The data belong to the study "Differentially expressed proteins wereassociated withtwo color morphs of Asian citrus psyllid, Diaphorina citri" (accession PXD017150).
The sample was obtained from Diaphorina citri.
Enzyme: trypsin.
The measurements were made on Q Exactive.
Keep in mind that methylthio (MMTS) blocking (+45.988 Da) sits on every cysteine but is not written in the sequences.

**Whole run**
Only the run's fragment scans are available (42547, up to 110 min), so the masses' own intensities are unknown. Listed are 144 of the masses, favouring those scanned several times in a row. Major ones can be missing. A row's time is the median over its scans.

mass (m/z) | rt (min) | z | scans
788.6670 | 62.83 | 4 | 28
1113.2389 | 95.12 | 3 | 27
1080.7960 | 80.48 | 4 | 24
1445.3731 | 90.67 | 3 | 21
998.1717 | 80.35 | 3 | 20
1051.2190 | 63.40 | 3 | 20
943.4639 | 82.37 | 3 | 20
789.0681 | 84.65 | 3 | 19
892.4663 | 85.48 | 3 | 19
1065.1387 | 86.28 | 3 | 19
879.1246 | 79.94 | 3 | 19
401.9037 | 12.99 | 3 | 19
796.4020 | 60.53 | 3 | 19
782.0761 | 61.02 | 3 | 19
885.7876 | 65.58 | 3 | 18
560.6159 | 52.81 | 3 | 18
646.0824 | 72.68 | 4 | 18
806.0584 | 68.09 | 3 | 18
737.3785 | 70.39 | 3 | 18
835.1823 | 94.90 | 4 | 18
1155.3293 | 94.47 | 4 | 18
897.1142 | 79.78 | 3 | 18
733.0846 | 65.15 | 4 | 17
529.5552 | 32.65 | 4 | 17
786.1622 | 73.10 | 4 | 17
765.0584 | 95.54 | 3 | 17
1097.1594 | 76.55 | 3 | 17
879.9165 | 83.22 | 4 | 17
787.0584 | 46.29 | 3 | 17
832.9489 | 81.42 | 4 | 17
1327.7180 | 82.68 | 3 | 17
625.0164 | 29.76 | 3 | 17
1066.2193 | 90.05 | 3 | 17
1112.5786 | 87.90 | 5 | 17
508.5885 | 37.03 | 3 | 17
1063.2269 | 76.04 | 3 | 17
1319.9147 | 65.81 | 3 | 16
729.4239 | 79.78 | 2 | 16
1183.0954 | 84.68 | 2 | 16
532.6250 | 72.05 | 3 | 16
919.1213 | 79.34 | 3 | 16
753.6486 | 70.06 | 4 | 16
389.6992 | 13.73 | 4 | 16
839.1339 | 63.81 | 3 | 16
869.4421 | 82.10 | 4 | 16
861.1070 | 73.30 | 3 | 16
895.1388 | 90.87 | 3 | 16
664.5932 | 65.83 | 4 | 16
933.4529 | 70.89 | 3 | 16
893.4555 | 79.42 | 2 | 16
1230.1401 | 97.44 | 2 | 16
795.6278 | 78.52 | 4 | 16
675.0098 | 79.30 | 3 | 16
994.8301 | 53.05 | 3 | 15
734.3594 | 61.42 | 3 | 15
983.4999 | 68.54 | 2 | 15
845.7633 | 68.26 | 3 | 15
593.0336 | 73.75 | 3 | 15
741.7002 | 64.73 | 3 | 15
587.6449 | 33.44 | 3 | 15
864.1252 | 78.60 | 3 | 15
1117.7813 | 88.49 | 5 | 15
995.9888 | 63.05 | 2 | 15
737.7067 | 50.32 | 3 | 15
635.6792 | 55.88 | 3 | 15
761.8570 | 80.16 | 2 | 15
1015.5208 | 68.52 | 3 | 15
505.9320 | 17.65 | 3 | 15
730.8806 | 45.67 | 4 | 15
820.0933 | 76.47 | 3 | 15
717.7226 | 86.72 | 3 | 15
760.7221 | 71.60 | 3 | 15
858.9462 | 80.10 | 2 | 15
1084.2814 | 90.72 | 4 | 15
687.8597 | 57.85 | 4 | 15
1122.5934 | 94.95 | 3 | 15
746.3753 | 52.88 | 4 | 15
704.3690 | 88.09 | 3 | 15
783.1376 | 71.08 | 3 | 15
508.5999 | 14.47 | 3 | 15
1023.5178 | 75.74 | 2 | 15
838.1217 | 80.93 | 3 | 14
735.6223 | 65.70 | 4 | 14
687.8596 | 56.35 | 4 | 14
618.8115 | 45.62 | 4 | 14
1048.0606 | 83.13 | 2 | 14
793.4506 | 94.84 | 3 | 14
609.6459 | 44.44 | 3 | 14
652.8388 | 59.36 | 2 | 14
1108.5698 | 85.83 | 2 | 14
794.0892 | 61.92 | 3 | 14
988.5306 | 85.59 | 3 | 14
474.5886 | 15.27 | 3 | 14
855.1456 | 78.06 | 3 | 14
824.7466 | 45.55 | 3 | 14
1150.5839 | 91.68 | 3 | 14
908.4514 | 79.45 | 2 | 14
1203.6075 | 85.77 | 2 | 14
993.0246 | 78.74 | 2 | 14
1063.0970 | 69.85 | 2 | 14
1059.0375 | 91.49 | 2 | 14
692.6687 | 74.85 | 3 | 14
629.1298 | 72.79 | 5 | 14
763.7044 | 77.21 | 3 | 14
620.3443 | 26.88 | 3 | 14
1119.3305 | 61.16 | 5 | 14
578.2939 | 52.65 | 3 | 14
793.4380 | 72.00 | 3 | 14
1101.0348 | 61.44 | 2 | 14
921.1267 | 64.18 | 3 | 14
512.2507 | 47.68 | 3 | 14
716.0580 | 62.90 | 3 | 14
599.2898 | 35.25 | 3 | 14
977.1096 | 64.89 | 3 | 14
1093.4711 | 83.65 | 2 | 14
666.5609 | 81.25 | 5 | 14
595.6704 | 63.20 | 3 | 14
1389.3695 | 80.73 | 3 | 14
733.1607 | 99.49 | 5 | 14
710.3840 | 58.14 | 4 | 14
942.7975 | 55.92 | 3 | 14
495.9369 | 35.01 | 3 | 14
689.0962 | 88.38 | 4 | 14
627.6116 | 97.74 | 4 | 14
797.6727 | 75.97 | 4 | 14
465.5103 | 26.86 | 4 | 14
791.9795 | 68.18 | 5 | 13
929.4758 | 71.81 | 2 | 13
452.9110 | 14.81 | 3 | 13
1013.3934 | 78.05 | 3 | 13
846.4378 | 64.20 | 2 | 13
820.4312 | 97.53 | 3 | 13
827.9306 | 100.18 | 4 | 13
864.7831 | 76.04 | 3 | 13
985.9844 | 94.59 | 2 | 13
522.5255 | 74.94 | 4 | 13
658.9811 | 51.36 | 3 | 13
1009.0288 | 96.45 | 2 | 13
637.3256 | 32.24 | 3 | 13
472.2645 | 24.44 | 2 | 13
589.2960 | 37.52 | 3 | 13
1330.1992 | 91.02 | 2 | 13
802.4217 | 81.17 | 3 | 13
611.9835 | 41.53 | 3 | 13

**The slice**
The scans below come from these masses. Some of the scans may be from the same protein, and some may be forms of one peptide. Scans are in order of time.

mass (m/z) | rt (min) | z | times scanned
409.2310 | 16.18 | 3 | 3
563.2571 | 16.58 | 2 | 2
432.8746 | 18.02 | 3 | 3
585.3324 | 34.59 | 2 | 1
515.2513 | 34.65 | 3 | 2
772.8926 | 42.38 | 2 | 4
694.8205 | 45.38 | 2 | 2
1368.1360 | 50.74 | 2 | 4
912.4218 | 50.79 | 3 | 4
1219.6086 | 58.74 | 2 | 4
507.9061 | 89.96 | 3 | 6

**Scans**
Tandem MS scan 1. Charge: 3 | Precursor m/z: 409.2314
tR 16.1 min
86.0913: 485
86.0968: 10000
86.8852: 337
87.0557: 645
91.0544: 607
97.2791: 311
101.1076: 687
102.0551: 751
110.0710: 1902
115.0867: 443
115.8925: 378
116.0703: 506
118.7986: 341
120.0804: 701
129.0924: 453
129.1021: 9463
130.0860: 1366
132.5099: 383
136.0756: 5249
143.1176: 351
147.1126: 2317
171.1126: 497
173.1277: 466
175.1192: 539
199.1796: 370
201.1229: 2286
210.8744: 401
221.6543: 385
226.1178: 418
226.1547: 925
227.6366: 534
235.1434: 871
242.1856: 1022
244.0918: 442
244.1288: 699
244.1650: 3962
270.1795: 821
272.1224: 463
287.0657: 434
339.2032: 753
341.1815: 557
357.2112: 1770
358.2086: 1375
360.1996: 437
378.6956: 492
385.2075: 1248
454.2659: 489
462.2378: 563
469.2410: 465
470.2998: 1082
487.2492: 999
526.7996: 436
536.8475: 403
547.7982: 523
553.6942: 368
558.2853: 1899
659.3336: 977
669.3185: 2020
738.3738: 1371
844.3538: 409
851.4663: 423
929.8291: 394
Assigned peaks:
- y1, 147.1126
- y2, 244.1650
- y3, 358.2086
- y4, 487.2492
- y4^2, 244.1288
- y5, 558.2853
- y6, 659.3336
- y7^2, 378.6956
- b2, 242.1856
- b3, 357.2112
- b4, 470.2998
- y1-H2O, 129.1021
- y1-NH3, 130.0860
- y2-H2O, 226.1547
- y3-NH3, 341.1815
- y4-H2O, 469.2410
- y7-H2O, 738.3738
- y10-H2O^2, 547.7982
- b3-H2O, 339.2032
- EN internal, 244.0918
- KDIP internal, 454.2659
- L/I immonium, 86.0968
- N immonium, 87.0557
- K immonium, 101.1076
- E immonium, 102.0551
Candidates, best first:
1) LKDIPTAENPK 0.99
Source protein: Glutamate dehydrogenase (LOC103518081, A0A3Q0JGF9)

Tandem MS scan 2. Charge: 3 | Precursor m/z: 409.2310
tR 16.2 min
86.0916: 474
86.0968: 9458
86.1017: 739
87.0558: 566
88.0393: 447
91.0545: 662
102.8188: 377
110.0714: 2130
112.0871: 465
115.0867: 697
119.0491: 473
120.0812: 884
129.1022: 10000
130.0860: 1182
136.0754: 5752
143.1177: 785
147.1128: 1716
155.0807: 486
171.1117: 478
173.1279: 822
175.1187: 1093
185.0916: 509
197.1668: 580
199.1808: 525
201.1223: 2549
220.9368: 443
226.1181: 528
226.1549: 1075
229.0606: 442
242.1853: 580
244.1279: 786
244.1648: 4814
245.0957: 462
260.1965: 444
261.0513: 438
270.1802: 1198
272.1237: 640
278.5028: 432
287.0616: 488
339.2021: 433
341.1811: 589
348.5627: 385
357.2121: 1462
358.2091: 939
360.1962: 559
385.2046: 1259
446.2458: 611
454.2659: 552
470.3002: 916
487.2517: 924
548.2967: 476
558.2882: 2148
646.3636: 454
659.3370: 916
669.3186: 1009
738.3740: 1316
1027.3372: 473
The same precursor as scan 1 and at about the same time. Recurring here: scan 1's b4, y1, y2, y3, y4, y4^2, y5 and y6.
Assigned peaks:
- y1, 147.1128
- y2, 244.1648
- y3, 358.2091
- y4, 487.2517
- y4^2, 244.1279
- y5, 558.2882
- y6, 659.3370
- b2, 242.1853
- b3, 357.2121
- b4, 470.3002
- y1-H2O, 129.1022
- y1-NH3, 130.0860
- y2-H2O, 226.1549
- y3-NH3, 341.1811
- y7-H2O, 738.3740
- y10-NH3^2, 548.2967
- b3-H2O, 339.2021
- KDIP internal, 454.2659
- L/I immonium, 86.0968
- N immonium, 87.0558
- D immonium, 88.0393
Candidates, best first:
1) LKDIPTAENPK 0.99
Source protein: Glutamate dehydrogenase (LOC103518081, A0A3Q0JGF9)

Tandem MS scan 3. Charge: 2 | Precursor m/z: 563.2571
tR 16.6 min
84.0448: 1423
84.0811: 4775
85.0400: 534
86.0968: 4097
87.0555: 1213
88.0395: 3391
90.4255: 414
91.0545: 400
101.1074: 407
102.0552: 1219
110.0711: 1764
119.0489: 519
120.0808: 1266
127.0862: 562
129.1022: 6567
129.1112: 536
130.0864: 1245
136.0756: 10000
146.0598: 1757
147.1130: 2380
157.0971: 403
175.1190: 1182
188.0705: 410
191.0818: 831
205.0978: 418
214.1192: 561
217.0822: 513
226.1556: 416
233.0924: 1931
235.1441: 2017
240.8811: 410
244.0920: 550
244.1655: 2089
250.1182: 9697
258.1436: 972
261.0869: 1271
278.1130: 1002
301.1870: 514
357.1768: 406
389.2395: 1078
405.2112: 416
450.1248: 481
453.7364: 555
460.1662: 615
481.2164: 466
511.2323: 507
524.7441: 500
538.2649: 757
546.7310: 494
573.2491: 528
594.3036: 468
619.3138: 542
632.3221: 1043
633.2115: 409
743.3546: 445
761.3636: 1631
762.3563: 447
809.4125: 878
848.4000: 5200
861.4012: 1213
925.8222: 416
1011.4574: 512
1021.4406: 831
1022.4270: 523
Assigned peaks:
- y1, 147.1130
- y3, 389.2395
- y5, 632.3221
- y6, 761.3636
- y7, 848.4000
- y8, 1011.4574
- b2, 278.1130
- y1-H2O, 129.1022
- y1-NH3, 130.0864
- y2-H2O, 258.1436
- y6-H2O, 743.3546
- b2-NH3, 261.0869
- a1, 87.0555
- a2, 250.1182
- SE internal, 217.0822
- EN internal, 244.0920
- NEL internal, 357.1768
- SENE internal, 460.1662
- E-H2O immonium, 84.0448
- K-NH3 immonium, 84.0811
- L/I immonium, 86.0968
- K immonium, 101.1074
- E immonium, 102.0552
- Y immonium, 136.0756
Candidates, best first:
1) NYSENELEK 0.99
Source protein: Glutamate dehydrogenase (LOC103518081, A0A3Q0JGF9)

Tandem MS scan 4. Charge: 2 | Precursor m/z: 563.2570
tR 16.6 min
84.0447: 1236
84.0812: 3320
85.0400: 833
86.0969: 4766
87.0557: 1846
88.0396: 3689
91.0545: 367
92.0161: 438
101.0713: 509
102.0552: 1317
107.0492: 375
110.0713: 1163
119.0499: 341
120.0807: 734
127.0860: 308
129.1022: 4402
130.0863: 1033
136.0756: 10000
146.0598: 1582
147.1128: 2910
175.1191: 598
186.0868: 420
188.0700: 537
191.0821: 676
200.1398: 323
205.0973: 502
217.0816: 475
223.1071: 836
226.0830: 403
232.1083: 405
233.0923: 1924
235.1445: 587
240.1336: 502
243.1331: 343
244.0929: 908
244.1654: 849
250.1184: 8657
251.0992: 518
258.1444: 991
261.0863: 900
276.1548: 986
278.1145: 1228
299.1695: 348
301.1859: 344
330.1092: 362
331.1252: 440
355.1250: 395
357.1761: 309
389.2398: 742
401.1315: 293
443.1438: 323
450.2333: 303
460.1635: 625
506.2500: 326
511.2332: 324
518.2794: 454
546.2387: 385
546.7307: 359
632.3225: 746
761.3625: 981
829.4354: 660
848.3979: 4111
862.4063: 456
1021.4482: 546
The same precursor as scan 3 and at about the same time. Shared peaks include that scan's b2, y1, y3, y5, y6 and y7.
Assigned peaks:
- y1, 147.1128
- y2, 276.1548
- y3, 389.2398
- y4, 518.2794
- y5, 632.3225
- y6, 761.3625
- y7, 848.3979
- b2, 278.1145
- y1-H2O, 129.1022
- y1-NH3, 130.0863
- y2-H2O, 258.1444
- b2-NH3, 261.0863
- a1, 87.0557
- a2, 250.1184
- SE internal, 217.0816
- EN-H2O internal, 226.0830
- EL internal, 243.1331
- EN internal, 244.0929
- SEN internal, 331.1252
- NEL internal, 357.1761
- SENE internal, 460.1635
- E-H2O immonium, 84.0447
- K-NH3 immonium, 84.0812
- L/I immonium, 86.0969
- E immonium, 102.0552
- Y immonium, 136.0756
Candidates, best first:
1) NYSENELEK 0.99
Source protein: Glutamate dehydrogenase (LOC103518081, A0A3Q0JGF9)

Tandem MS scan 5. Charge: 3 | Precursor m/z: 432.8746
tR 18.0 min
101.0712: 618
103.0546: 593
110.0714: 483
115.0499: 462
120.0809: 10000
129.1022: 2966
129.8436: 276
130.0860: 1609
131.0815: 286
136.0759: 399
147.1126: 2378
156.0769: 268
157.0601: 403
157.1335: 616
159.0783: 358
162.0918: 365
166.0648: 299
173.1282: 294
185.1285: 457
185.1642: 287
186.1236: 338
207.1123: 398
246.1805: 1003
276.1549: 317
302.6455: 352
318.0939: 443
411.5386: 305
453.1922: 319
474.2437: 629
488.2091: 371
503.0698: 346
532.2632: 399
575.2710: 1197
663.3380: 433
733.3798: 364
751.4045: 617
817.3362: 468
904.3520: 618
Assigned peaks:
- y1, 147.1126
- y2, 246.1805
- y6, 733.3798
- y8^2, 474.2437
- y10^2, 575.2710
- y1-H2O, 129.1022
- y1-NH3, 130.0860
- a2, 207.1123
- SDD internal, 318.0939
- SRDE internal, 488.2091
- F immonium, 120.0809
Candidates, best first:
1) FSDDVSRDEVK 0.99
Source protein: Glutamate dehydrogenase (LOC103518081, A0A3Q0JGF9)

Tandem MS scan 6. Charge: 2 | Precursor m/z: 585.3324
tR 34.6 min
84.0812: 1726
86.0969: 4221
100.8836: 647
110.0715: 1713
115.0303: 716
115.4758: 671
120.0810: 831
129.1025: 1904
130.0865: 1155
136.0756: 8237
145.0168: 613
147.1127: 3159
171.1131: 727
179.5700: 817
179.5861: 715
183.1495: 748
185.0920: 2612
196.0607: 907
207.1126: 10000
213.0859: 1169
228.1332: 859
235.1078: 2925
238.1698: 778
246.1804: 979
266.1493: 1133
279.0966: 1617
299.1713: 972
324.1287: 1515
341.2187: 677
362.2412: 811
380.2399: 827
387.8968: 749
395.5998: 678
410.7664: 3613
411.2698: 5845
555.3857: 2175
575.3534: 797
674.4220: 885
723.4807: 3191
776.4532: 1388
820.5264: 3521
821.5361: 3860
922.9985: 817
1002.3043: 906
Assigned peaks:
- y1, 147.1127
- y2, 246.1804
- y5, 555.3857
- y7, 723.4807
- y7^2, 362.2412
- y8, 820.5264
- y8^2, 410.7664
- b2, 235.1078
- y1-H2O, 129.1025
- y1-NH3, 130.0865
- a2, 207.1126
- DP-CO internal, 185.0920
- DP internal, 213.0859
- PPA internal, 266.1493
- YD internal, 279.0966
- PPAPIV internal, 575.3534
- K-NH3 immonium, 84.0812
- L/I immonium, 86.0969
- Y immonium, 136.0756
Candidates, best first:
1) AYDPPAPIVVK 0.99
Source protein: Adhesive plaque matrix protein-like (LOC103514031, A0A1S4EHC4)

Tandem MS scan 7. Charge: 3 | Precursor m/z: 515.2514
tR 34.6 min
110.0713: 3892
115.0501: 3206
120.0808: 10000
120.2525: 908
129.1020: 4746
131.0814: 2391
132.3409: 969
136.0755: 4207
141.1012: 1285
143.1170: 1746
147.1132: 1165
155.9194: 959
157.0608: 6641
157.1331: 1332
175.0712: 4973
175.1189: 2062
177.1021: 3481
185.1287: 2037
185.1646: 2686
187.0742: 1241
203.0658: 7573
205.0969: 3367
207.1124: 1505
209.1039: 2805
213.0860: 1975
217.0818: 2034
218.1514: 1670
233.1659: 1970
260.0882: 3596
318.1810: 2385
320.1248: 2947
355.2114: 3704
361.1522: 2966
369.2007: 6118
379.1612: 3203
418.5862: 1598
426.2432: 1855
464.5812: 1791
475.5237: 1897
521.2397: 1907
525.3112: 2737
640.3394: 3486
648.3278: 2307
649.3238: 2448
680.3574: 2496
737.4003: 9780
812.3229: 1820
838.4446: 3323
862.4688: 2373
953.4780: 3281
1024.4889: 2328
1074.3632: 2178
Assigned peaks:
- y1, 147.1132
- y2, 218.1514
- y3, 355.2114
- y4, 426.2432
- y5, 525.3112
- y6, 640.3394
- y7, 737.4003
- y7^2, 369.2007
- y8, 838.4446
- y9, 953.4780
- y10, 1024.4889
- b2, 203.0658
- b3, 260.0882
- y1-H2O, 129.1020
- a2, 175.0712
- LA-CO internal, 157.1331
- GF-CO internal, 177.1021
- LA internal, 185.1287
- GF internal, 205.0969
- AH internal, 209.1039
- PD internal, 213.0860
- DT internal, 217.0818
- GFL internal, 318.1810
- DGF internal, 320.1248
- H immonium, 110.0713
- F immonium, 120.0808
Candidates, best first:
1) SDGFLADTPDVAHAK 0.99
Source protein: Adhesive plaque matrix protein-like (LOC103514031, A0A1S4EHC4)

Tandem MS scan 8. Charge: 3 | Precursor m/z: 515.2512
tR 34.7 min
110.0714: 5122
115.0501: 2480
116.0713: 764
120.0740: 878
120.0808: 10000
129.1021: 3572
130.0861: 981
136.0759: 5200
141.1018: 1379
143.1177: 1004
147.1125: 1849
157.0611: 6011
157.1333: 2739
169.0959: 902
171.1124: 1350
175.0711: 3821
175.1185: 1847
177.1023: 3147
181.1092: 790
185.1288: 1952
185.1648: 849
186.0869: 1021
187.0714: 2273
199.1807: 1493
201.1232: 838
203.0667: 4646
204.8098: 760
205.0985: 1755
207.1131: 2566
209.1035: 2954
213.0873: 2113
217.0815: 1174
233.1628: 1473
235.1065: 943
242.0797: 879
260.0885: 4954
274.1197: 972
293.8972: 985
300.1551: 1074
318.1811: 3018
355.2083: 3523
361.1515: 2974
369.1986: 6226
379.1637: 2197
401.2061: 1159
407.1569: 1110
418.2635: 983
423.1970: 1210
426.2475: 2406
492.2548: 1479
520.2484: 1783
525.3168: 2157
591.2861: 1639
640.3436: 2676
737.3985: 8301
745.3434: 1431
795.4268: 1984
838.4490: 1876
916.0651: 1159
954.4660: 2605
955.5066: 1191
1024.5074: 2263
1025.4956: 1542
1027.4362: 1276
The same precursor as scan 7 and at about the same time. The peaks in common include that scan's y3, y4, y5, y6, y7, y7^2, y8 and y10.
Assigned peaks:
- y1, 147.1125
- y3, 355.2083
- y4, 426.2475
- y5, 525.3168
- y6, 640.3436
- y7, 737.3985
- y7^2, 369.1986
- y8, 838.4490
- y10, 1024.5074
- b2, 203.0667
- b3, 260.0885
- b4, 407.1569
- b5, 520.2484
- b6, 591.2861
- y1-H2O, 129.1021
- y1-NH3, 130.0861
- y2-NH3, 201.1232
- b3-H2O, 242.0797
- a2, 175.0711
- a4, 379.1637
- VA-CO internal, 143.1177
- LA-CO internal, 157.1333
- VA internal, 171.1124
- GF-CO internal, 177.1023
- AH-CO internal, 181.1092
- LA internal, 185.1288
- AD internal, 187.0714
- GF internal, 205.0985
- AH internal, 209.1035
- PD internal, 213.0873
- DT internal, 217.0815
- LAD internal, 300.1551
- GFL internal, 318.1811
- LADT internal, 401.2061
- DVAH internal, 423.1970
- H immonium, 110.0714
- F immonium, 120.0808
Candidates, best first:
1) SDGFLADTPDVAHAK 0.99
Source protein: Adhesive plaque matrix protein-like (LOC103514031, A0A1S4EHC4)

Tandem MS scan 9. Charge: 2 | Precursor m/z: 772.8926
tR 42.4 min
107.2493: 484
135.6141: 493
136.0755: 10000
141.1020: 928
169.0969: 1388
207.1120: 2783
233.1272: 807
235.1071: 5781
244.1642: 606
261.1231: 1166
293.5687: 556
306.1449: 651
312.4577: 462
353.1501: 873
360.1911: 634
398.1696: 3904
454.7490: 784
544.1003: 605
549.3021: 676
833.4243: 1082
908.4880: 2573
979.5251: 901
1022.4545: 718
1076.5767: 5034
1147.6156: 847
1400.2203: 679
Assigned peaks:
- y2, 244.1642
- y5, 549.3021
- y8, 908.4880
- y8^2, 454.7490
- y9, 979.5251
- y10, 1076.5767
- y11, 1147.6156
- b2, 235.1071
- b3, 398.1696
- a2, 207.1120
- AP-CO internal, 141.1020
- AP internal, 169.0969
- PY-CO internal, 233.1272
- PY internal, 261.1231
- AYA internal, 306.1449
- PYV internal, 360.1911
- Y immonium, 136.0755
Candidates, best first:
1) YAYAPAPYVYAAPK 0.99
Source protein: Adhesive plaque matrix protein-like (LOC103514031, A0A1S4EHC4)

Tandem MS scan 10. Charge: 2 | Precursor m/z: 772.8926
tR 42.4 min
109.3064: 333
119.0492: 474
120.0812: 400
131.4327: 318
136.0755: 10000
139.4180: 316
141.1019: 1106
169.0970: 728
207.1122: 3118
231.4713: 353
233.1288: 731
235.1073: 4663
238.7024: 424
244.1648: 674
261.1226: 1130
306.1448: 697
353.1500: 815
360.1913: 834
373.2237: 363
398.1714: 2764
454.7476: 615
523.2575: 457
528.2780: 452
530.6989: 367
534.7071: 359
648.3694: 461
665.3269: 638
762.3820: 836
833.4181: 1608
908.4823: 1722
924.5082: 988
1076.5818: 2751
Same precursor as scan 9 and at about the same time. Shared peaks include scan 9's b2, b3, y2, y8, y8^2 and y10.
Assigned peaks:
- y2, 244.1648
- y6, 648.3694
- y8, 908.4823
- y8^2, 454.7476
- y10, 1076.5818
- b2, 235.1073
- b3, 398.1714
- a2, 207.1122
- AP-CO internal, 141.1019
- AP internal, 169.0970
- PY-CO internal, 233.1288
- PY internal, 261.1226
- AYA internal, 306.1448
- PYV internal, 360.1913
- PYVY internal, 523.2575
- PAPYV internal, 528.2780
- PYVYAA internal, 665.3269
- Y immonium, 136.0755
Candidates, best first:
1) YAYAPAPYVYAAPK 0.90
Source protein: Adhesive plaque matrix protein-like (LOC103514031, A0A1S4EHC4)

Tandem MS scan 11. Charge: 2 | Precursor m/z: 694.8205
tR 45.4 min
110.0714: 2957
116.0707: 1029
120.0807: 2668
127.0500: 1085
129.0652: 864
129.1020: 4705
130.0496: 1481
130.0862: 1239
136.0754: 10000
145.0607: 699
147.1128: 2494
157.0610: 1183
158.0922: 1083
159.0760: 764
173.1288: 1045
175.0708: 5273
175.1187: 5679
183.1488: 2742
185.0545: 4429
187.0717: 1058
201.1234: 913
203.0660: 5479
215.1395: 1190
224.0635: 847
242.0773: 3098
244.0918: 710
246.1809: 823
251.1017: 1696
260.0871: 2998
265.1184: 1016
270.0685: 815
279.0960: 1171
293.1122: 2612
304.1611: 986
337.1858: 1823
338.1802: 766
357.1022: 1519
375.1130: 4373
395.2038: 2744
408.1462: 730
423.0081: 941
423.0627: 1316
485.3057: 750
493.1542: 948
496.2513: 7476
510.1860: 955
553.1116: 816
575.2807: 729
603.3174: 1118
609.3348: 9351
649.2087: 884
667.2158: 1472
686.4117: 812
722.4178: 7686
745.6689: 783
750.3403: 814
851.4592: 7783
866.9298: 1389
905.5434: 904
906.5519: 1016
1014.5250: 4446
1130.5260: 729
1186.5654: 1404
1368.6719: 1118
Assigned peaks:
- y1, 175.1187
- y2, 338.1802
- y3, 395.2038
- y4, 496.2513
- y5, 609.3348
- y6, 722.4178
- y7, 851.4592
- y8, 1014.5250
- y10, 1186.5654
- b2, 203.0660
- b3, 260.0871
- b4, 375.1130
- b6, 667.2158
- y1-NH3, 158.0922
- b2-H2O, 185.0545
- b3-H2O, 242.0773
- b4-H2O, 357.1022
- b6-H2O, 649.2087
- a2, 175.0708
- SG-H2O internal, 127.0500
- SG internal, 145.0607
- TG internal, 159.0760
- IT internal, 215.1395
- DY-CO internal, 251.1017
- YE-CO internal, 265.1184
- DY internal, 279.0960
- YE internal, 293.1122
- Y immonium, 136.0754
Candidates, best first:
1) DSGDYEIITGYR 0.99
Source protein: Glutamate dehydrogenase (LOC103518081, A0A3Q0JGF9)

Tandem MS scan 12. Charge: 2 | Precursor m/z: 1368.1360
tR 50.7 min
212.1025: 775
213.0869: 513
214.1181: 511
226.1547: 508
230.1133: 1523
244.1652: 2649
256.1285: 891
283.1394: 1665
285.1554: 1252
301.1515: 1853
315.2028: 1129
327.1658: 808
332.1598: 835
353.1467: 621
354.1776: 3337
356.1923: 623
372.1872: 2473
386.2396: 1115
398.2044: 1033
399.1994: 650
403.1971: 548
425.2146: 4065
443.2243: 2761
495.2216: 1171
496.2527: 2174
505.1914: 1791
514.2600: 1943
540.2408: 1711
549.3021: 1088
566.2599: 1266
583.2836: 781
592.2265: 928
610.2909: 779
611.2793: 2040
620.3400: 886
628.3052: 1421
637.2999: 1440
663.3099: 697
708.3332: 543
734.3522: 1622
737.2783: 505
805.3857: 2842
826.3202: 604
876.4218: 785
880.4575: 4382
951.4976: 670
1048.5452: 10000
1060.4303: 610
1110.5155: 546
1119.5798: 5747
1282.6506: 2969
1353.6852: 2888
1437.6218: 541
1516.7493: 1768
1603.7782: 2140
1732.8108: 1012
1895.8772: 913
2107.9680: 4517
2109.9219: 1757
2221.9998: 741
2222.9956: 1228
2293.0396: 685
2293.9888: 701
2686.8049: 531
Assigned peaks:
- y2, 244.1652
- y3, 315.2028
- y4, 386.2396
- y5, 549.3021
- y6, 620.3400
- y8, 880.4575
- y9, 951.4976
- y10, 1048.5452
- y11, 1119.5798
- y12, 1282.6506
- y13, 1353.6852
- y14, 1516.7493
- y15, 1603.7782
- y16, 1732.8108
- y17, 1895.8772
- y19, 2107.9680
- y20, 2221.9998
- y21, 2293.0396
- b3, 230.1133
- b4, 301.1515
- b5, 372.1872
- b6, 443.2243
- b7, 514.2600
- b8, 628.3052
- y2-H2O, 226.1547
- b3-H2O, 212.1025
- b4-H2O, 283.1394
- b5-H2O, 354.1776
- b6-H2O, 425.2146
- b7-H2O, 496.2527
- b8-H2O, 610.2909
- b8-NH3, 611.2793
- b9-NH3, 708.3332
- PD internal, 213.0869
- AAA internal, 214.1181
- AAAA internal, 285.1554
- YAP internal, 332.1598
- AYAP internal, 403.1971
- PYAY internal, 495.2216
- PDYE internal, 505.1914
- PYAYA internal, 566.2599
- PDYES internal, 592.2265
- PYAYAA internal, 637.2999
- PAPYAY internal, 663.3099
- y20 M+1, 2222.9956
Candidates, best first:
1) SAAAAAANPDYESYAYAPAPYAYAAPK 0.99
Source protein: Adhesive plaque matrix protein-like (LOC103514031, A0A1S4EHC4)

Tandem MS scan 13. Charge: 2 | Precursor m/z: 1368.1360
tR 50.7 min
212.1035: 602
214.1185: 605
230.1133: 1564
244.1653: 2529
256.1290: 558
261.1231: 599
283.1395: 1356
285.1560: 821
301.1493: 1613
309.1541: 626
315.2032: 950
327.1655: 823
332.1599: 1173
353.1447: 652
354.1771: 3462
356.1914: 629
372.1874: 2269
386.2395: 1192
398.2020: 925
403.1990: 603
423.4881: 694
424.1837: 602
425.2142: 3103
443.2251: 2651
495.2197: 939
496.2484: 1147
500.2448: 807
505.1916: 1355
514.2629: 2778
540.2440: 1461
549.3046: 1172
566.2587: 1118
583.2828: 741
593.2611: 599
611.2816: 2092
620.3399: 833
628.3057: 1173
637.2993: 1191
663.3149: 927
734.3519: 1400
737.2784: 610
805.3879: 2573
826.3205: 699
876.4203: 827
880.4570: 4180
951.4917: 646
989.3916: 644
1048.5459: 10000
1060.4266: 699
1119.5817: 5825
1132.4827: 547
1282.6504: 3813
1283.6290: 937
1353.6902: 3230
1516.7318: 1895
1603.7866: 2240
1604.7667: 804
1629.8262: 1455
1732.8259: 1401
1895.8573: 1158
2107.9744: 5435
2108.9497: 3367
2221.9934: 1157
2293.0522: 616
The same precursor as scan 12 and at about the same time. Shared peaks include scan 12's y12, y13, y14, y15, y16, y19, y20 and y21.
Assigned peaks:
- y2, 244.1653
- y3, 315.2032
- y4, 386.2395
- y5, 549.3046
- y6, 620.3399
- y8, 880.4570
- y9, 951.4917
- y10, 1048.5459
- y11, 1119.5817
- y12, 1282.6504
- y13, 1353.6902
- y14, 1516.7318
- y15, 1603.7866
- y16, 1732.8259
- y19, 2107.9744
- y20, 2221.9934
- y21, 2293.0522
- b3, 230.1133
- b4, 301.1493
- b5, 372.1874
- b6, 443.2251
- b7, 514.2629
- b8, 628.3057
- b12, 1132.4827
- b3-H2O, 212.1035
- b4-H2O, 283.1395
- b5-H2O, 354.1771
- b6-H2O, 425.2142
- b7-H2O, 496.2484
- b8-NH3, 611.2816
- AAA internal, 214.1185
- PY internal, 261.1231
- AAAA internal, 285.1560
- YAP internal, 332.1599
- AYAP internal, 403.1990
- PDYE internal, 505.1916
- PYAYA internal, 566.2587
- PYAYAA internal, 637.2993
- PAPYAY internal, 663.3149
Candidates, best first:
1) SAAAAAANPDYESYAYAPAPYAYAAPK 0.99
Source protein: Adhesive plaque matrix protein-like (LOC103514031, A0A1S4EHC4)

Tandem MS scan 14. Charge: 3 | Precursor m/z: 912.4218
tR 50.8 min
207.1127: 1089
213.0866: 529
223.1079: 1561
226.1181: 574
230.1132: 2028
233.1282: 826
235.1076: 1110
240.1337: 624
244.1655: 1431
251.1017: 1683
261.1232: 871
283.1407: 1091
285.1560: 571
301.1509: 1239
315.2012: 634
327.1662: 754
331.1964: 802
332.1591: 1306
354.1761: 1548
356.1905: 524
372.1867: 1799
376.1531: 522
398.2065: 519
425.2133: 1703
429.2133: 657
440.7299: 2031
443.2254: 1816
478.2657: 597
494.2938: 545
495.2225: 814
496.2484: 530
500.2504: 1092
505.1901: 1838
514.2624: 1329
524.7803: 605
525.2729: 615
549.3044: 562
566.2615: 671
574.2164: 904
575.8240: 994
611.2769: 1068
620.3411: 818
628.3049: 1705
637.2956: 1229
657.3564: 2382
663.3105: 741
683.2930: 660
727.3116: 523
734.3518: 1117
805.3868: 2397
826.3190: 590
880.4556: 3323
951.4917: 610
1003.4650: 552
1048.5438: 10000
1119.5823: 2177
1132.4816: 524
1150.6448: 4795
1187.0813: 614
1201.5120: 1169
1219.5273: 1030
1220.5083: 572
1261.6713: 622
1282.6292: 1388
The same neutral mass as scan 12, at another charge and at about the same time. Shared peaks include that scan's y2, y3, y5, y6, y8, y9, y10 and y11.
Assigned peaks:
- y2, 244.1655
- y3, 315.2012
- y5, 549.3044
- y6, 620.3411
- y8, 880.4556
- y8^2, 440.7299
- y9, 951.4917
- y10, 1048.5438
- y10^2, 524.7803
- y11, 1119.5823
- b3, 230.1132
- b4, 301.1509
- b5, 372.1867
- b6, 443.2254
- b7, 514.2624
- b8, 628.3049
- b12, 1132.4816
- b13, 1219.5273
- b4-H2O, 283.1407
- b5-H2O, 354.1761
- b6-H2O, 425.2133
- b7-H2O, 496.2484
- b8-NH3, 611.2769
- b13-H2O, 1201.5120
- YA-CO internal, 207.1127
- PD internal, 213.0866
- SY-CO internal, 223.1079
- PY-CO internal, 233.1282
- YA internal, 235.1076
- APA internal, 240.1337
- SY internal, 251.1017
- PY internal, 261.1232
- AAAA internal, 285.1560
- YAP internal, 332.1591
- PDY internal, 376.1531
- PAPY internal, 429.2133
- PYAY internal, 495.2225
- PAPYA internal, 500.2504
- PDYE internal, 505.1901
- PYAYA internal, 566.2615
- PYAYAA internal, 637.2956
- PAPYAY internal, 663.3105
Candidates, best first:
1) SAAAAAANPDYESYAYAPAPYAYAAPK 0.90
Source protein: Adhesive plaque matrix protein-like (LOC103514031, A0A1S4EHC4)

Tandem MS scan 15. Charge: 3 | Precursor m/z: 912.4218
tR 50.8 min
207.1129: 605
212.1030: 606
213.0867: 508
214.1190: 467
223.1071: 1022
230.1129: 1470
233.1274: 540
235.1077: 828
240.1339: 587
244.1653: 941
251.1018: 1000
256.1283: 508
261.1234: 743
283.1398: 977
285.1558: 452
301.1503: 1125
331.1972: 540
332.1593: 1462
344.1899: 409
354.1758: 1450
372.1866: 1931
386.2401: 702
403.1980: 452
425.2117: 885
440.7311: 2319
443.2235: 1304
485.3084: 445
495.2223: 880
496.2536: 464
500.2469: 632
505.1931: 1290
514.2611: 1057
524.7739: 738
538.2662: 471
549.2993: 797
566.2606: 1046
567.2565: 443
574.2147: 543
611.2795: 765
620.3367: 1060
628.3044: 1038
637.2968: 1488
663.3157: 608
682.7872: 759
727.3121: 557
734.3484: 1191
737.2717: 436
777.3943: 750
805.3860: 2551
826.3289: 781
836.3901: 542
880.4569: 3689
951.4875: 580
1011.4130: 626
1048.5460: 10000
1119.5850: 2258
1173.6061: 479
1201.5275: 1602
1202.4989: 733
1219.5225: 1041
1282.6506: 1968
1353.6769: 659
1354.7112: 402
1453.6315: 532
Same precursor as scan 14 and at about the same time. Recurring here: that scan's y5, y6, y8, y8^2, y9, y10, y10^2 and y11.
Assigned peaks:
- y2, 244.1653
- y4, 386.2401
- y5, 549.2993
- y6, 620.3367
- y8, 880.4569
- y8^2, 440.7311
- y9, 951.4875
- y10, 1048.5460
- y10^2, 524.7739
- y11, 1119.5850
- y12, 1282.6506
- y13, 1353.6769
- b3, 230.1129
- b4, 301.1503
- b5, 372.1866
- b6, 443.2235
- b7, 514.2611
- b8, 628.3044
- b13, 1219.5225
- b15, 1453.6315
- b3-H2O, 212.1030
- b4-H2O, 283.1398
- b5-H2O, 354.1758
- b6-H2O, 425.2117
- b7-H2O, 496.2536
- b8-NH3, 611.2795
- b13-NH3, 1202.4989
- a5, 344.1899
- YA-CO internal, 207.1129
- PD internal, 213.0867
- AAA internal, 214.1190
- SY-CO internal, 223.1071
- PY-CO internal, 233.1274
- YA internal, 235.1077
- APA internal, 240.1339
- SY internal, 251.1018
- PY internal, 261.1234
- AAAA internal, 285.1558
- YAP internal, 332.1593
- AYAP internal, 403.1980
- PYAY internal, 495.2223
- PAPYA internal, 500.2469
- PDYE internal, 505.1931
- PYAYA internal, 566.2606
- PYAYAA internal, 637.2968
- PAPYAY internal, 663.3157
Candidates, best first:
1) SAAAAAANPDYESYAYAPAPYAYAAPK 0.90
Source protein: Adhesive plaque matrix protein-like (LOC103514031, A0A1S4EHC4)

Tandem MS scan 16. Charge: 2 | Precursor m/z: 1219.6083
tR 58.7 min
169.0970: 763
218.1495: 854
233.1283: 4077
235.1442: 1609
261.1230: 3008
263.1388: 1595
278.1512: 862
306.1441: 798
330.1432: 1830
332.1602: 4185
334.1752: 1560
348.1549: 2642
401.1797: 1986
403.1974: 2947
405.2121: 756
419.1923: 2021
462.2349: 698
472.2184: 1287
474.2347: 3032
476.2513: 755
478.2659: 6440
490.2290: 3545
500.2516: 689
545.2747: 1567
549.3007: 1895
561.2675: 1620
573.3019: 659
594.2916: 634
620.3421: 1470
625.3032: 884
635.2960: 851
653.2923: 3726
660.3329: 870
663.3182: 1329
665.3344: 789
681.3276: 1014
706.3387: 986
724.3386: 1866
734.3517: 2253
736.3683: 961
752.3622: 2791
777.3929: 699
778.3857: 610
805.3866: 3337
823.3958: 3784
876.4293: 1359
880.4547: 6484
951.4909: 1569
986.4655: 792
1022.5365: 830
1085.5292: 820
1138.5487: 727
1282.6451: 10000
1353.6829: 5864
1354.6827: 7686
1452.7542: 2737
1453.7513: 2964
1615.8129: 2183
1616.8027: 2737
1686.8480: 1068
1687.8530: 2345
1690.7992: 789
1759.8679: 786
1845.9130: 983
Assigned peaks:
- y2, 218.1495
- y4, 478.2659
- y5, 549.3007
- y6, 620.3421
- y8, 880.4547
- y9, 951.4909
- y10, 1022.5365
- y12, 1282.6451
- y13, 1353.6829
- y14, 1452.7542
- y15, 1615.8129
- y16, 1686.8480
- b2, 263.1388
- b3, 334.1752
- b5, 594.2916
- b6, 681.3276
- b7, 752.3622
- b8, 823.3958
- b9, 986.4655
- b10, 1085.5292
- b6-H2O, 663.3182
- b7-H2O, 734.3517
- b8-H2O, 805.3866
- b11-H2O, 1138.5487
- a2, 235.1442
- AP internal, 169.0970
- PY-CO internal, 233.1283
- PY internal, 261.1230
- AAY internal, 306.1441
- PYS-H2O internal, 330.1432
- APY internal, 332.1602
- PYS internal, 348.1549
- APYA internal, 403.1974
- AAYV internal, 405.2121
- APYS internal, 419.1923
- PYSAA internal, 490.2290
- PYAAP internal, 500.2516
- PYSAAY internal, 653.2923
- y13 M+1, 1354.6827
- y14 M+1, 1453.7513
- y15 M+1, 1616.8027
Candidates, best first:
1) YVAPYSAAYVAPYAAPYAAPYAK 0.99
Source protein: Adhesive plaque matrix protein-like (LOC103514031, A0A1S4EHC4)

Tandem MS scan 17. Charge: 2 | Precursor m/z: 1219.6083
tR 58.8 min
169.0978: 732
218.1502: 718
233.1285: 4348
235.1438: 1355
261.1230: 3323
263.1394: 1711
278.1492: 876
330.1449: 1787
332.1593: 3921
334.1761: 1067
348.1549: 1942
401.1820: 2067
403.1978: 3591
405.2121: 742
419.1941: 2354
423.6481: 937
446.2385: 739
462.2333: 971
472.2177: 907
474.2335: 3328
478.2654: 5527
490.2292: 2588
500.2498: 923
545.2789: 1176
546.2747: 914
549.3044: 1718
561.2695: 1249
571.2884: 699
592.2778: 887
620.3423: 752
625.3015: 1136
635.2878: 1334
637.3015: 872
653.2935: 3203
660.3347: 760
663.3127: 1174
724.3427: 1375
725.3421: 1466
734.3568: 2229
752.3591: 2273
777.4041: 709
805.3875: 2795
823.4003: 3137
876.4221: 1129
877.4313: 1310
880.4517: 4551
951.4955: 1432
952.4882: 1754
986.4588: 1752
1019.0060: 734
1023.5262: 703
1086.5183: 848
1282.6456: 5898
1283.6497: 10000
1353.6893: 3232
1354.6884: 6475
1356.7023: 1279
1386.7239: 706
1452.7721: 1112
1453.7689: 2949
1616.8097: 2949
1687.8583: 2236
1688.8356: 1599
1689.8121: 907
The same precursor as scan 16 and at about the same time. The peaks in common include scan 16's y4, y5, y6, y8, y9, y12, y13 and y14.
Assigned peaks:
- y2, 218.1502
- y4, 478.2654
- y5, 549.3044
- y6, 620.3423
- y8, 880.4517
- y9, 951.4955
- y12, 1282.6456
- y13, 1353.6893
- y14, 1452.7721
- b2, 263.1394
- b3, 334.1761
- b7, 752.3591
- b8, 823.4003
- b9, 986.4588
- b6-H2O, 663.3127
- b7-H2O, 734.3568
- b8-H2O, 805.3875
- a2, 235.1438
- PYS-H2O internal, 330.1449
- APY internal, 332.1593
- PYS internal, 348.1549
- APYA internal, 403.1978
- AAYV internal, 405.2121
- APYS internal, 419.1941
- PYSAA internal, 490.2292
- PYAAP internal, 500.2498
- PYSAAY internal, 653.2935
Candidates, best first:
1) YVAPYSAAYVAPYAAPYAAPYAK 0.99
Source protein: Adhesive plaque matrix protein-like (LOC103514031, A0A1S4EHC4)

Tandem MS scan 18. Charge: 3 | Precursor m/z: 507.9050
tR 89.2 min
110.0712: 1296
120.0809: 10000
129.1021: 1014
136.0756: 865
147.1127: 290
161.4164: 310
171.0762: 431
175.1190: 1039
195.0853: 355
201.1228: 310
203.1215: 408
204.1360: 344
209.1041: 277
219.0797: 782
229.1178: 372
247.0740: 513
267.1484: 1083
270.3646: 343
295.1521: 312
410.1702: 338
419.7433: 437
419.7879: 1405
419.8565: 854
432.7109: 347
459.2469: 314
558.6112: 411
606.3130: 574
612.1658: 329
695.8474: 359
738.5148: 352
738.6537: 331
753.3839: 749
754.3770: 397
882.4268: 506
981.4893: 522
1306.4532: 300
Assigned peaks:
- y1, 175.1190
- y3, 459.2469
- y4, 606.3130
- y5, 753.3839
- y6, 882.4268
- y7, 981.4893
- b3, 410.1702
- y2-NH3, 295.1521
- y6-H2O^2, 432.7109
- a2, 267.1484
- VE-CO internal, 201.1228
- DM-CO internal, 219.0797
- VE internal, 229.1178
- DM internal, 247.0740
- H immonium, 110.0712
- F immonium, 120.0809
Candidates, best first:
1) FFDMVEFFFHR 0.99
Source protein: Glutamate dehydrogenase (LOC103518081, A0A3Q0JGF9)

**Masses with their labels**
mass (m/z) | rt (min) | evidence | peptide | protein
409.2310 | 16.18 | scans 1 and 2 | LKDIPTAENPK | Glutamate dehydrogenase (A0A3Q0JGF9)
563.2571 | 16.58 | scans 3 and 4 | NYSENELEK | Glutamate dehydrogenase (A0A3Q0JGF9)
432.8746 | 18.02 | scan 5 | FSDDVSRDEVK | Glutamate dehydrogenase (A0A3Q0JGF9)
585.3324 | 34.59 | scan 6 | AYDPPAPIVVK | Adhesive plaque matrix protein-like (A0A1S4EHC4)
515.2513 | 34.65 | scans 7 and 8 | SDGFLADTPDVAHAK | Adhesive plaque matrix protein-like (A0A1S4EHC4)
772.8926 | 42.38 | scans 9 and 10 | YAYAPAPYVYAAPK | Adhesive plaque matrix protein-like (A0A1S4EHC4)
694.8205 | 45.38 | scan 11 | DSGDYEIITGYR | Glutamate dehydrogenase (A0A3Q0JGF9)
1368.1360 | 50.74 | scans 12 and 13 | SAAAAAANPDYESYAYAPAPYAYAAPK | Adhesive plaque matrix protein-like (A0A1S4EHC4)
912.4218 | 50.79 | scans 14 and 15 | SAAAAAANPDYESYAYAPAPYAYAAPK | Adhesive plaque matrix protein-like (A0A1S4EHC4)
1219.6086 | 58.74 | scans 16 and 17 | YVAPYSAAYVAPYAAPYAAPYAK | Adhesive plaque matrix protein-like (A0A1S4EHC4)
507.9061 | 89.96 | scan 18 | FFDMVEFFFHR | Glutamate dehydrogenase (A0A3Q0JGF9)

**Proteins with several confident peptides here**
- Scans 1, 2, 3, 4, 5, 11 and 18: 5 peptides of Glutamate dehydrogenase (LOC103518081, A0A3Q0JGF9). These scans cover residues 37-58, 107-118, 134-144 and 174-182 of its 434 residues.
- Scans 6, 7, 8, 9, 10, 12, 13, 14, 15, 16 and 17: 5 peptides of Adhesive plaque matrix protein-like (LOC103514031, A0A1S4EHC4). These scans cover residues 460-486, 564-589, 639-661 and 719-732 of its 738 residues.